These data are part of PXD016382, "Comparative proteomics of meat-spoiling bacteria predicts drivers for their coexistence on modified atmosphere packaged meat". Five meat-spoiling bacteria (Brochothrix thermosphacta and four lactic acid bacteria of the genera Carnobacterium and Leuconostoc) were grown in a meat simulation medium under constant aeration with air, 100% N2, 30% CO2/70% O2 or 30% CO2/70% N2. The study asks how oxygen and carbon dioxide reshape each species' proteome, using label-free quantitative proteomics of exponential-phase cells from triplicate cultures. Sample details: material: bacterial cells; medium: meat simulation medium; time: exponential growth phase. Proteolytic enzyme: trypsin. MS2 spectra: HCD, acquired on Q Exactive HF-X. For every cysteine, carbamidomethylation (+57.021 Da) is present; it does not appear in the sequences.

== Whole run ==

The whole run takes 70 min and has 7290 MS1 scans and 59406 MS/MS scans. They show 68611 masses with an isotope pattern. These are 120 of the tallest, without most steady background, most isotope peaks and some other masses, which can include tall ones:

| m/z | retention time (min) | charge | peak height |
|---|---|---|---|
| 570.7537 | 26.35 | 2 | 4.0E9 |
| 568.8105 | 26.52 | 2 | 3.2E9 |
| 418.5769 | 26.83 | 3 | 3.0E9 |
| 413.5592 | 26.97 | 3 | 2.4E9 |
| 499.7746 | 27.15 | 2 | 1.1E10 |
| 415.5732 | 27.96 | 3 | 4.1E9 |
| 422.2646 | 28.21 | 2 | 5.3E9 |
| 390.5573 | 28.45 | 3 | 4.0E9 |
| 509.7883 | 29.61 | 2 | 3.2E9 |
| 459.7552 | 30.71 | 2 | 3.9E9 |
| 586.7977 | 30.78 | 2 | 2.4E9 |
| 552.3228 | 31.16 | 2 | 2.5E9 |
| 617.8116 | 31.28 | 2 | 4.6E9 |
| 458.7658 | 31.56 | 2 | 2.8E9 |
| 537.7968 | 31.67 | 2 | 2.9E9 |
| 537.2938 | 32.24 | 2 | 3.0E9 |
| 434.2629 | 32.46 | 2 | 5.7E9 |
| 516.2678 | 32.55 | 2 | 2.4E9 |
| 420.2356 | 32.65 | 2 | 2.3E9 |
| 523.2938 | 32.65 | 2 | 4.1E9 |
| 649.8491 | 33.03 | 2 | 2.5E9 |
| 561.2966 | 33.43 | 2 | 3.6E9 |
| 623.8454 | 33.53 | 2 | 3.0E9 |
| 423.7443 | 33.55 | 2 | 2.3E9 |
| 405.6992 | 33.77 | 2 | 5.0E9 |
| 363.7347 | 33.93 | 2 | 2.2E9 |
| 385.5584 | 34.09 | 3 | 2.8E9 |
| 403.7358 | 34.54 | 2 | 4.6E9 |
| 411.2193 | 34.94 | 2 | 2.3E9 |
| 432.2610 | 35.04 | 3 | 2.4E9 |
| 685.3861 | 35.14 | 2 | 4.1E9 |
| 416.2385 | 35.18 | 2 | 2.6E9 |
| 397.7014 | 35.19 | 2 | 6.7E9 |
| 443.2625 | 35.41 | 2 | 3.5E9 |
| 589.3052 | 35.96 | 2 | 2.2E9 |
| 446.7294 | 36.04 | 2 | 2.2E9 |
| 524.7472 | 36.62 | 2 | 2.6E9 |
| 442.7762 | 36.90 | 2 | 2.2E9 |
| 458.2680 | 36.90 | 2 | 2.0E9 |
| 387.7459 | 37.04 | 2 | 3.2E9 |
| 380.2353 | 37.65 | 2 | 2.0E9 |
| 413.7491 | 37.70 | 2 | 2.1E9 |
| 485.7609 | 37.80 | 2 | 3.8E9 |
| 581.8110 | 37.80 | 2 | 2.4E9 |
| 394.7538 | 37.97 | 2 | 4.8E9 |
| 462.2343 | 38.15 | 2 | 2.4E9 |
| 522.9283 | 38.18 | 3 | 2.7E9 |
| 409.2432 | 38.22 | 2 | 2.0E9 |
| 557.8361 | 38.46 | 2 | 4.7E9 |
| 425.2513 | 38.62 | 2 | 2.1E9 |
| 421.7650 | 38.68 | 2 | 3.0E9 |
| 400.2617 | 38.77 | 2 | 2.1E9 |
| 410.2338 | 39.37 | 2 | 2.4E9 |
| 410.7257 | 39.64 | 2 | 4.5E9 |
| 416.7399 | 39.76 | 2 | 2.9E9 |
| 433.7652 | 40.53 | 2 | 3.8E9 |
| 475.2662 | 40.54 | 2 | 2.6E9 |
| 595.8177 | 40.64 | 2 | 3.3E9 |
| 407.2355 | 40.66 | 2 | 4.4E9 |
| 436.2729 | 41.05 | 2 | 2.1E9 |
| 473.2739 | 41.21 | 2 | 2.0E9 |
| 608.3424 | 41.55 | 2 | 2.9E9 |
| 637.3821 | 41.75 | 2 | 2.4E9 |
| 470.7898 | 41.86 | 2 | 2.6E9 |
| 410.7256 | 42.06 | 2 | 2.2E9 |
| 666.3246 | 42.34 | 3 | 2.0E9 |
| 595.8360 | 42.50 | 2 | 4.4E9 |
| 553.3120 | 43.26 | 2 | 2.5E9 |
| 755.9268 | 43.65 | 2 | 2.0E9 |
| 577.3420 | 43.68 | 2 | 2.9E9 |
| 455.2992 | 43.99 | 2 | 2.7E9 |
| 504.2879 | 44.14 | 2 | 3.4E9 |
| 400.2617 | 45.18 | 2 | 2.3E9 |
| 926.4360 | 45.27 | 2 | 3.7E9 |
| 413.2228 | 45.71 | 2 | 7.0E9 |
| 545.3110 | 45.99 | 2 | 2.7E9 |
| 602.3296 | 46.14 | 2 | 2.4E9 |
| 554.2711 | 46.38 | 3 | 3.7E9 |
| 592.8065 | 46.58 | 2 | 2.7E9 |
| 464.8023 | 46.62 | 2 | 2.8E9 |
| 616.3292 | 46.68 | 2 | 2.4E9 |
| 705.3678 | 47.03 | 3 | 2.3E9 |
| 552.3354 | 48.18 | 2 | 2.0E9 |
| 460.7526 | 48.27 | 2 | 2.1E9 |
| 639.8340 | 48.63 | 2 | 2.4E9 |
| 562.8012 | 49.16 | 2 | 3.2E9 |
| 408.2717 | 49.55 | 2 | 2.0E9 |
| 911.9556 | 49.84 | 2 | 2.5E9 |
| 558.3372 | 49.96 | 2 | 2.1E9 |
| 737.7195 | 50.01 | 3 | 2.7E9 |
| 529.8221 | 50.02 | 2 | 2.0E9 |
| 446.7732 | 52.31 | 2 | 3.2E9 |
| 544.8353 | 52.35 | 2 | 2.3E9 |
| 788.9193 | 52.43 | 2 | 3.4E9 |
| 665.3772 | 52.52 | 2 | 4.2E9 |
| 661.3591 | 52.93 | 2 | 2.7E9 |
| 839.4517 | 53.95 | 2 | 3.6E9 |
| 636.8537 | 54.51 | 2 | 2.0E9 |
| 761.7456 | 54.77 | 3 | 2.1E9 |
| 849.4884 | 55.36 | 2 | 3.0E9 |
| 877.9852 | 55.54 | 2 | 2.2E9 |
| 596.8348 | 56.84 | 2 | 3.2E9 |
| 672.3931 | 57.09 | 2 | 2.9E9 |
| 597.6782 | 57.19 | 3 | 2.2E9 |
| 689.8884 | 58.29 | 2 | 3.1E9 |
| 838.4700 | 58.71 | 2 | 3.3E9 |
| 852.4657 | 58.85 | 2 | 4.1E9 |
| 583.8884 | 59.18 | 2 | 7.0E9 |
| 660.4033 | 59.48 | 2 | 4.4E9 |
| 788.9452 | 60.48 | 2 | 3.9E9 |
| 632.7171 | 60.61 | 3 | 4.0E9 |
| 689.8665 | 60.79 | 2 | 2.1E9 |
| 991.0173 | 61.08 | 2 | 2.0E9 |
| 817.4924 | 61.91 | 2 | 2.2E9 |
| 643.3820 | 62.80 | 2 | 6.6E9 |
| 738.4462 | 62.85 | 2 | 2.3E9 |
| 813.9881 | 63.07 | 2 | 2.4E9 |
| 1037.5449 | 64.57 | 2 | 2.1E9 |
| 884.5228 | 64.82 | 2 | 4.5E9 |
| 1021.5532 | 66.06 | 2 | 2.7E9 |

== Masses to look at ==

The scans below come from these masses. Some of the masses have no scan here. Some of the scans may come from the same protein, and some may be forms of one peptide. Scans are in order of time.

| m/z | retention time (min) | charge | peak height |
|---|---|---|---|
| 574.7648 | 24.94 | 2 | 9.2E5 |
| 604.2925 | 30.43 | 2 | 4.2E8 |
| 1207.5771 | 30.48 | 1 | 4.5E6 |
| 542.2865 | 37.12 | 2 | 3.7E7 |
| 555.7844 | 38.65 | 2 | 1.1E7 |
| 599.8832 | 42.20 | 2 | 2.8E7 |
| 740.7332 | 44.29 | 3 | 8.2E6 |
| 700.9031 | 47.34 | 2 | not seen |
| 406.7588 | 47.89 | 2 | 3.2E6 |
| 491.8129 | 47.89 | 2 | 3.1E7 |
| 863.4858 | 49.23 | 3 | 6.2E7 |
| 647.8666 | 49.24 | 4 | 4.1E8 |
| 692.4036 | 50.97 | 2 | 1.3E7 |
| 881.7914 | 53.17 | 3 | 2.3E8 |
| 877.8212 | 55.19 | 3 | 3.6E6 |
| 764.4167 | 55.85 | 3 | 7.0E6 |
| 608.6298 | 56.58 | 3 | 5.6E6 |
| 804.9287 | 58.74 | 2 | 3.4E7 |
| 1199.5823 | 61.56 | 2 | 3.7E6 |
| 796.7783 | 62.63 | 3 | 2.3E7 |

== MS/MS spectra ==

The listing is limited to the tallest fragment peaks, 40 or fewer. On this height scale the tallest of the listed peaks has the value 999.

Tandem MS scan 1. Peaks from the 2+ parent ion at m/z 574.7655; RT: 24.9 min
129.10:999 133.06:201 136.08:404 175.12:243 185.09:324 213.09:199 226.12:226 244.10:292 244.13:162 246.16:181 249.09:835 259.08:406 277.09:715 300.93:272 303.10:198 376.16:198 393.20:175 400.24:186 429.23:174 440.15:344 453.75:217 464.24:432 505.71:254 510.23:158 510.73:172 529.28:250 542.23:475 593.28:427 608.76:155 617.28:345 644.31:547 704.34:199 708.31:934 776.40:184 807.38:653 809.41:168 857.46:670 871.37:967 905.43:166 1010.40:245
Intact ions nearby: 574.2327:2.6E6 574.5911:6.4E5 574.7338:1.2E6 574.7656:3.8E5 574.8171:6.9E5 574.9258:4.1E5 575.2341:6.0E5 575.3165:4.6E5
Peak labels: 244.10: b2; 244.13: y2-NH3; 905.43: y8
ID: DQESIDEANK
Conf.: weak, 60%

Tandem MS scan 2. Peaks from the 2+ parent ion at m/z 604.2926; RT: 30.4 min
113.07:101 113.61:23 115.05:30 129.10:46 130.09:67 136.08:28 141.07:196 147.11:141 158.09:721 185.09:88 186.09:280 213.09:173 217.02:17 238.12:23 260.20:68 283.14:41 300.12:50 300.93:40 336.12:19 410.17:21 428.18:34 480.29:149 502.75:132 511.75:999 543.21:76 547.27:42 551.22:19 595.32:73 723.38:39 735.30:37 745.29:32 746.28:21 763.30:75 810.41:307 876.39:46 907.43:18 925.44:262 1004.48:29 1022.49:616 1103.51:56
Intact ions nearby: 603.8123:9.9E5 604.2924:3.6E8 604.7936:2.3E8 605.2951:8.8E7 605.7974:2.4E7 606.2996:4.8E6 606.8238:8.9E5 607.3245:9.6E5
Peak labels: 129.10: y1-H2O; 130.09: y1-NH3; 136.08: immonium Y; 147.11: y1; 158.09: a2; 185.09: internal PD-CO; 186.09: b2; 213.09: internal PD; 260.20: y2; 283.14: b3; 300.12: internal PDS; 336.12: internal DGY; 428.18: internal PDSQ; 480.29: y4; 502.75: y9-H2O²⁺; 511.75: y9²⁺; 543.21: internal PDSQD; 547.27: y10²⁺; 595.32: y5; 723.38: y6; 810.41: y7; 907.43: y8-H2O; 925.44: y8; 1004.48: y9-H2O; 1022.49: y9
ID: NAPDSQDGYIK
Conf.: very strong, 99%

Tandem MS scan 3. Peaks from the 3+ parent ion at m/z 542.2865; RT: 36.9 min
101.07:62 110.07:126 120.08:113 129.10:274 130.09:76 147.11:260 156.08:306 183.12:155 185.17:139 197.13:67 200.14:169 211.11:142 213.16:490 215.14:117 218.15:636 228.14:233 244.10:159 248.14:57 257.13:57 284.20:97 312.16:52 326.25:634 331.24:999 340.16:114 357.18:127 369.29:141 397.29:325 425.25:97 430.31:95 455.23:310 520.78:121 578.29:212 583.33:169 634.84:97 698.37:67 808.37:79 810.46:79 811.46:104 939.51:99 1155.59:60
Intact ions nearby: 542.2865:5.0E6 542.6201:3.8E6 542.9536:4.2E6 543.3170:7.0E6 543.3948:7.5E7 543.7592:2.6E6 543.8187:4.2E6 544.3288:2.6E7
Peak labels: 110.07: immonium H; 156.08: y1; 200.14: a2; 211.11: b2-NH3; 228.14: b2; 257.13: y2; 340.16: b3-NH3; 357.18: b3; 455.23: y4; 520.78: y9²⁺; 578.29: y10²⁺; 583.33: y5; 634.84: y11²⁺; 810.46: y7; 939.51: y8; 1155.59: y10
ID: LNELDTENIKPTTH
Conf.: very strong, 99%

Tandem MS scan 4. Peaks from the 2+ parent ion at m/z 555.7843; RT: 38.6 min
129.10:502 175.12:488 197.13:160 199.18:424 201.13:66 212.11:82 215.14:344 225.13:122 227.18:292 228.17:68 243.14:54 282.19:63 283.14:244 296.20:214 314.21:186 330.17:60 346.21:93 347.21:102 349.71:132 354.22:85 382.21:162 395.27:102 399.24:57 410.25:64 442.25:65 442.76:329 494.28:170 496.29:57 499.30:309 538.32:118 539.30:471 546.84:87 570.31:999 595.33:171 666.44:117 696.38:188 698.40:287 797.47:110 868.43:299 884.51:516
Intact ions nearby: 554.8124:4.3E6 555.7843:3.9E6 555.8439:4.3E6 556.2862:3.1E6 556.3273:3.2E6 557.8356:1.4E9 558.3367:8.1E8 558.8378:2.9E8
Peak labels: 175.12: y1; 215.14: a2; 225.13: b2-H2O; 243.14: b2; 347.21: y3; 494.28: y4; 595.33: y5; 696.38: y6; 868.43: y8
ID: ELGDTTFATR
Conf.: very strong, 99%

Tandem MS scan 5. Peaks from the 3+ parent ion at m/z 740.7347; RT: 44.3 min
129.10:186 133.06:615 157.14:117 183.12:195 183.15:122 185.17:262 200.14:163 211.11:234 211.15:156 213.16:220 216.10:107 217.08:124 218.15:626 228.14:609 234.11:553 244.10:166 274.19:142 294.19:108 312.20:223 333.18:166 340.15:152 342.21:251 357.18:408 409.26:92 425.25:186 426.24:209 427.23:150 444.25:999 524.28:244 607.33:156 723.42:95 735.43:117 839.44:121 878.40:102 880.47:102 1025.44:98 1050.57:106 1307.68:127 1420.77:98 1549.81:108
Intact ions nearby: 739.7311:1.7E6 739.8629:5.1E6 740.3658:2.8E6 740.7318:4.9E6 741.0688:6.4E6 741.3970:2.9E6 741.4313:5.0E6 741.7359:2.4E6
Compared with scan 3, the neutral mass is about 595.34 Da heavier. Recurring here: scan 3's b2 and b3. Moved by the same mass: that scan's y4 to 1050.57 (y10 here).
Peak labels: 133.06: y1; 183.15: internal PL-CO; 200.14: a2; 211.11: b2-NH3; 211.15: internal PL; 216.10: y2-H2O; 217.08: y2-NH3; 228.14: b2; 234.11: y2; 244.10: internal NE; 294.19: internal PLT-H2O; 312.20: internal PLT; 340.15: b3-NH3; 357.18: b3; 426.24: y4-H2O; 427.23: y4-NH3; 444.25: y4; 607.33: internal PTTHAV; 839.44: b15²⁺; 880.47: b16-NH3²⁺; 1050.57: y10
ID: LNELDTENIKPTTHAVPLTN
Conf.: strong, 90%

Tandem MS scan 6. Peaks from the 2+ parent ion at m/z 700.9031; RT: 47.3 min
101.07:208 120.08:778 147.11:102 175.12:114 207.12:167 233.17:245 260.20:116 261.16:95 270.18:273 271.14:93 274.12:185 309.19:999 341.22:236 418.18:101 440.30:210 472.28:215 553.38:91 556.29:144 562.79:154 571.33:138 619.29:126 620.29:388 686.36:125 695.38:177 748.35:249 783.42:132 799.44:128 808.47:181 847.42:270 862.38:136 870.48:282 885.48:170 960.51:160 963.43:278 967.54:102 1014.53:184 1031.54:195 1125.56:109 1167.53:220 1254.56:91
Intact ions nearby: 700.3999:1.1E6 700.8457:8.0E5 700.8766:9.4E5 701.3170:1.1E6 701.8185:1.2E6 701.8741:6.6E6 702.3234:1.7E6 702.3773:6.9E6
Peak labels: 101.07: immonium Q; 175.12: y1; 270.18: b3; 341.22: internal IVQ; 440.30: b5; 553.38: b6; 556.29: y6-CH4SO; 620.29: y6; 748.35: y7; 783.42: y8-CH4SO; 847.42: y8; 960.51: y9; 967.54: y10-CH4SO; 1014.53: y10-NH3; 1031.54: y10
ID: VGIVAIVQPGGSM(+15.99)R picked at isotope +1
Conf.: moderate, 75%
Competing matches: VGIVAIVQP(+15.99)GGSMR picked at isotope +1 (very weak, 25%)

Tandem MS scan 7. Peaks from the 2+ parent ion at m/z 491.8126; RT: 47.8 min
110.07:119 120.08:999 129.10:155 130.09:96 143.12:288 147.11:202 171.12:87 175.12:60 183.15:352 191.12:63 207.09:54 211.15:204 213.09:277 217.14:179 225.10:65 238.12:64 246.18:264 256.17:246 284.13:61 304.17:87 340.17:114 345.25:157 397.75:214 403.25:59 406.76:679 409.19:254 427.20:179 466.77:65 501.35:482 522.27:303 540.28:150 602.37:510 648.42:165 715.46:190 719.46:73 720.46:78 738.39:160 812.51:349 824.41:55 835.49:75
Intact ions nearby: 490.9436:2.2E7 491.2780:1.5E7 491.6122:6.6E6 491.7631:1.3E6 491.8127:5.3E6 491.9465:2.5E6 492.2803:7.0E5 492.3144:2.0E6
Peak labels: 143.12: a2; 171.12: b2; 175.12: y1; 397.75: y7-H2O²⁺; 406.76: y7²⁺; 602.37: y5; 715.46: y6; 812.51: y7
ID: AVPLTNVLR
Conf.: very strong, 98%

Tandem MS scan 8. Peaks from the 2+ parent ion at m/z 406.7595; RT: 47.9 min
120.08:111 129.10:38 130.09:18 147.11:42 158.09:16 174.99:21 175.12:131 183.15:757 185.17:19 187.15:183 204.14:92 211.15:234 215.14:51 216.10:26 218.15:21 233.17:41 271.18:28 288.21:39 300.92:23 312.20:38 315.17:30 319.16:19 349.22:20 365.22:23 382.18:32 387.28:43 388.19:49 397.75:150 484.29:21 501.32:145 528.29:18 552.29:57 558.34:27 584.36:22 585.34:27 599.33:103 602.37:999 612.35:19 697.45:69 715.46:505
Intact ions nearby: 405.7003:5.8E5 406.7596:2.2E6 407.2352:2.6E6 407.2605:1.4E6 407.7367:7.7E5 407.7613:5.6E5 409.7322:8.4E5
Compared with scan 7, this peptide measures about 170.11 Da lighter. The two peak together, so the shorter may have broken off the longer in the ion source. Shared peaks include that scan's y1, y5 and y6.
Peak labels: 158.09: y1-NH3; 175.12: y1; 183.15: a2; 187.15: internal LT-CO; 211.15: b2; 215.14: internal LT; 216.10: internal TN; 271.18: y2-NH3; 288.21: y2; 312.20: b3; 315.17: internal TNV; 349.22: y6-H2O²⁺; 387.28: y3; 397.75: parent-H2O²⁺; 484.29: y4-NH3; 501.32: y4; 584.36: y5-H2O; 585.34: y5-NH3; 602.37: y5; 697.45: y6-H2O; 715.46: y6
ID: PLTNVLR
Conf.: very strong, 99%

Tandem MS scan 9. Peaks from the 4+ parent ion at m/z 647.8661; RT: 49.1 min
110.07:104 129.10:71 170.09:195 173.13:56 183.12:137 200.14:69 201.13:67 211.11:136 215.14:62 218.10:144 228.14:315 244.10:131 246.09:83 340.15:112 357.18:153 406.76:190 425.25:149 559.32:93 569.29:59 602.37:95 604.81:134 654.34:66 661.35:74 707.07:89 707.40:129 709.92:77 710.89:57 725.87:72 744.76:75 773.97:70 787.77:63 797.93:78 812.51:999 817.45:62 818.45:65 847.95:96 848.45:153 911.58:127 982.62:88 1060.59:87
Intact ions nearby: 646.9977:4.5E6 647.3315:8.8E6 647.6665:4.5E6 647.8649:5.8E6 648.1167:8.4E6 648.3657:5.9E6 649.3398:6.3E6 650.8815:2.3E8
Relative to scan 5, this peptide measures about 368.25 Da heavier. Shared peaks include that scan's b2 and b3. Shifted by that mass: scan 5's y2 to 602.37 (y5 here), y4 to 812.51 (y7 here).
Peak labels: 110.07: immonium H; 200.14: a2; 211.11: b2-NH3; 215.14: internal LT; 228.14: b2; 244.10: internal NE; 340.15: b3-NH3; 357.18: b3; 406.76: y7²⁺; 602.37: y5; 707.07: y19³⁺; 707.40: y19³⁺ 13C; 709.92: y13²⁺; 744.76: y20³⁺; 773.97: y14²⁺; 787.77: y21³⁺; 812.51: y7; 911.58: y8; 982.62: y9
ID: LNELDTENIKPTTHAVPLTNVLR
Conf.: strong, 90%

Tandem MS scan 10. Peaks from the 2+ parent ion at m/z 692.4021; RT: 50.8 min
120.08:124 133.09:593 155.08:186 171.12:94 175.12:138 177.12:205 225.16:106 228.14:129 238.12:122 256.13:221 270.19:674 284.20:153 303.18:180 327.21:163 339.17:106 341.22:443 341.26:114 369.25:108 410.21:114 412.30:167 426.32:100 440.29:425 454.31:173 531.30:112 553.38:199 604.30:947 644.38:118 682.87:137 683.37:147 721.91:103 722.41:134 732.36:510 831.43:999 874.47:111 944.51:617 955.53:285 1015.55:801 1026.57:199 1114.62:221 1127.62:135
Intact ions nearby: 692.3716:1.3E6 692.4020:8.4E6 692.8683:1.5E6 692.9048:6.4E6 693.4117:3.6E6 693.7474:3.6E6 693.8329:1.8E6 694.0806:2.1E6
Peak labels: 155.08: internal PG; 171.12: internal GI; 175.12: y1; 228.14: internal VQ; 270.19: b3; 284.20: internal IVA; 341.22: internal IVQ; 341.26: a4; 369.25: b4; 412.30: a5; 440.29: b5; 553.38: b6; 604.30: y6; 732.36: y7; 831.43: y8; 944.51: y9; 1015.55: y10; 1114.62: y11
ID: VGIVAIVQPGGSMR
Conf.: very strong, 99%

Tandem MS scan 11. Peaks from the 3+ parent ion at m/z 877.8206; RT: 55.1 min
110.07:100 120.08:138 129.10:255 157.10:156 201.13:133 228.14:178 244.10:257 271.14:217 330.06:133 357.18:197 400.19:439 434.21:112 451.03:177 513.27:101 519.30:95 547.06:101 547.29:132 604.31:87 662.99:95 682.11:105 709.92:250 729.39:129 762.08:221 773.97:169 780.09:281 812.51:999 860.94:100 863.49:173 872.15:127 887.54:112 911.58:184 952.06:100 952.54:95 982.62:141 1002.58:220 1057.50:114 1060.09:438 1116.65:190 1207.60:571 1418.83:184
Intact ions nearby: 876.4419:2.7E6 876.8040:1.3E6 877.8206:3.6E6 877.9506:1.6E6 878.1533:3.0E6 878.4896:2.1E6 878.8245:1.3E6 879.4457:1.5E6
Against scan 9, this peptide measures about 43.00 Da heavier. Recurring here: that scan's y7, y8, y9, y13²⁺ and y14²⁺. Shifted by that mass: scan 9's b2 to 271.14, b3 to 400.19.
Peak labels: 110.07: immonium H; 129.10: a1; 157.10: b1; 228.14: internal NI; 244.10: internal NE; 271.14: b2; 357.18: internal NEL; 400.19: b3; 513.27: b4; 709.92: y13²⁺; 773.97: y14²⁺; 812.51: y7; 860.94: b15²⁺; 872.15: parent-NH3³⁺; 887.54: y16²⁺; 911.58: y8; 952.06: y17²⁺; 982.62: y9; 1002.58: y18²⁺; 1060.09: y19²⁺; 1116.65: y20²⁺; 1418.83: y13
ID: (+43.01)-LNELDTENIKPTTHAVPLTNVLR
Conf.: strong, 85%

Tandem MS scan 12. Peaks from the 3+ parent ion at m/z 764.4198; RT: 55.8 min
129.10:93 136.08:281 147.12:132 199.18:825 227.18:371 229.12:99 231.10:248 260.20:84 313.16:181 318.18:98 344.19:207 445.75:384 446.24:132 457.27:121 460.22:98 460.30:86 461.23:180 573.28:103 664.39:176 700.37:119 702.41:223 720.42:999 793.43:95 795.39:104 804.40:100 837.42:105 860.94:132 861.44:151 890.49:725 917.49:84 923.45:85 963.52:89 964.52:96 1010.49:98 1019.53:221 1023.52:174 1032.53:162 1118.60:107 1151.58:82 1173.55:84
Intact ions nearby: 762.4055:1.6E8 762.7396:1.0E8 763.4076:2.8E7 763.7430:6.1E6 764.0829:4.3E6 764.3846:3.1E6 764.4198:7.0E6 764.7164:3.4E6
Peak labels: none
ID: not identified

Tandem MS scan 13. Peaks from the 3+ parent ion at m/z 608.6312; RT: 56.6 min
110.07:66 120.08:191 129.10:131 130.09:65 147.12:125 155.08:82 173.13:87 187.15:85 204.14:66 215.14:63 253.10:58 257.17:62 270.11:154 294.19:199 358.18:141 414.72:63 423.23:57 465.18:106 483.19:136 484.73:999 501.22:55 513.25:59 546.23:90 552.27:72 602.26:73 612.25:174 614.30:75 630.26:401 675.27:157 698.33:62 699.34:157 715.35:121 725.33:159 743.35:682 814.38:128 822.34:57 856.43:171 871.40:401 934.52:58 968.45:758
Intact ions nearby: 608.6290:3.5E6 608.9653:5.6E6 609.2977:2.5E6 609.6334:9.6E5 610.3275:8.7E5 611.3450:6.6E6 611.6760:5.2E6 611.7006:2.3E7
Peak labels: 110.07: immonium H; 120.08: immonium F; 129.10: y1-H2O; 130.09: y1-NH3; 147.12: y1; 155.08: internal PG; 253.10: internal HD; 270.11: internal PGD; 294.19: y2; 423.23: y3; 465.18: b4-H2O; 483.19: b4; 484.73: y8²⁺; 501.22: internal THDF; 513.25: internal HDFL; 546.23: internal PGDFE; 552.27: y4; 602.26: a5; 612.25: b5-H2O; 630.26: b5; 675.27: internal PGDFEE; 699.34: y5; 715.35: a6; 725.33: b6-H2O; 743.35: b6; 814.38: y6; 856.43: b7; 871.40: y7; 968.45: y8
ID: ETHDFLLPGDFEEFK
Conf.: very strong, 99%

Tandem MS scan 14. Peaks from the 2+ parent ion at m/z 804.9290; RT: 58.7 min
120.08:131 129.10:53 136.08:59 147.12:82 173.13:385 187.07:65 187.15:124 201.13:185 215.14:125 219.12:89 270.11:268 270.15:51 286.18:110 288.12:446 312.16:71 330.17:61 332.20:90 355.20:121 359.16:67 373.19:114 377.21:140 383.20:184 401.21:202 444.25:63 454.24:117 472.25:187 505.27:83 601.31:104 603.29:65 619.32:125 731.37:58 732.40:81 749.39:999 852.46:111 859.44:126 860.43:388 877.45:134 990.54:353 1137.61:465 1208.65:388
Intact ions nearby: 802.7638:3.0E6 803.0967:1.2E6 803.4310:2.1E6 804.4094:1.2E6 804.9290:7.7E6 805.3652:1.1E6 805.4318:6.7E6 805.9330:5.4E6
Peak labels: 120.08: immonium F; 129.10: y1-H2O; 147.12: y1; 187.07: b2; 187.15: internal TL-CO; 215.14: internal TL; 219.12: internal AF; 270.11: b3-H2O; 286.18: internal TLA; 288.12: b3; 312.16: internal DTL-H2O; 330.17: internal DTL; 332.20: internal LAF; 359.16: internal QTE; 373.19: internal QPF; 377.21: y3; 383.20: b4-H2O; 401.21: b4; 444.25: a5; 454.24: b5-H2O; 472.25: b5; 505.27: y4; 601.31: b6-H2O; 603.29: internal PFQTE; 619.32: b6; 732.40: b7; 749.39: y6; 859.44: y7-H2O; 860.43: y7-NH3; 877.45: y7; 990.54: y8; 1137.61: y9; 1208.65: y10
ID: ADTLAFLQPFQTEK
Conf.: very strong, 99%

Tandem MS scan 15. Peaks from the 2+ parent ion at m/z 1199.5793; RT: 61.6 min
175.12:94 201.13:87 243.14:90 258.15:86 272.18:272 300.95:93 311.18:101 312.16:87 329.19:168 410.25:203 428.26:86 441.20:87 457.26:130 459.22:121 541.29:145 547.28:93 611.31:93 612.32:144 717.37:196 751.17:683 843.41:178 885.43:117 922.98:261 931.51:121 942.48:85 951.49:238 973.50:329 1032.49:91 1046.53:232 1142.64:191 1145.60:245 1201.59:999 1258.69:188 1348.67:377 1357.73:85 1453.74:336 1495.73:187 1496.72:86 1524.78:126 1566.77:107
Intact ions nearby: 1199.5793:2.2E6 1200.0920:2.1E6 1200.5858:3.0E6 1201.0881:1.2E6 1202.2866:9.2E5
Peak labels: 201.13: b2; 243.14: internal IE; 258.15: b3; 311.18: b4-H2O; 329.19: b4; 410.25: b5-H2O; 428.26: b5; 459.22: internal DTIE; 541.29: b6-H2O; 547.28: y5; 612.32: b7-H2O; 717.37: b8; 885.43: b10-H2O; 973.50: y9; 1032.49: b11-H2O; 1201.59: y11; 1348.67: y12; 1495.73: y13; 1566.77: y14
ID: TVGAVMASDAFFPMPDTIEEAAK
Conf.: strong, 90%

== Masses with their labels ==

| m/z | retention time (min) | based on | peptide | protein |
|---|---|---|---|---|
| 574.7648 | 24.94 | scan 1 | DQESIDEANK (uncertain) | purH, if the peptide is right |
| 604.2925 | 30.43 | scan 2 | NAPDSQDGYIK | gatC |
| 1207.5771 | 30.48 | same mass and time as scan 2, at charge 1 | NAPDSQDGYIK | gatC |
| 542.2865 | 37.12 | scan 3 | LNELDTENIKPTTH | gatC |
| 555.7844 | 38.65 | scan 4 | ELGDTTFATR | purH |
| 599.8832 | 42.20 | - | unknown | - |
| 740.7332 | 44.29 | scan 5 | LNELDTENIKPTTHAVPLTN | gatC |
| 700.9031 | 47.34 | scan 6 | VGIVAIVQPGGSM(+15.99)R picked at isotope +1 (site uncertain) | purH |
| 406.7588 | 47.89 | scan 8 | PLTNVLR | gatC |
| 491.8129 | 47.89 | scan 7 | AVPLTNVLR | gatC |
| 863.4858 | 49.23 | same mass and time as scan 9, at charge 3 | LNELDTENIKPTTHAVPLTNVLR | gatC |
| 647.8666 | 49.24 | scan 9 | LNELDTENIKPTTHAVPLTNVLR | gatC |
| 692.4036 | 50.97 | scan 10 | VGIVAIVQPGGSMR | purH |
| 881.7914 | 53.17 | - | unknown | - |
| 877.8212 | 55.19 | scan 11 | (+43.01)-LNELDTENIKPTTHAVPLTNVLR | gatC |
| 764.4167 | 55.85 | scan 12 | unknown | - |
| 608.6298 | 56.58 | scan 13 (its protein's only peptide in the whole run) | ETHDFLLPGDFEEFK | GNAT family N-acetyltransferase (A0A291C0L5) (rests on one peptide) |
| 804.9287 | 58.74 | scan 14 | ADTLAFLQPFQTEK | pyrF |
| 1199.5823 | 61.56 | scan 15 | TVGAVMASDAFFPMPDTIEEAAK | purH |
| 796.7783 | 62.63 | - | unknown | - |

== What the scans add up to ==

- Scans 2, 3, 5, 7, 8, 9 and 11: 6 peptides of Aspartyl/glutamyl-tRNA(Asn/Gln) amidotransferase subunit C (gatC, A0A1D2KBY5). These scans cover residues 42-64 and 80-90 of its 96 residues.
- Scans 4, 6, 10 and 15: 3 peptides of Bifunctional purine biosynthesis protein PurH (purH, A0A2X0QCJ1). These scans cover residues 158-167 and 451-487 of its 512 residues. Scan 1 may belong here too.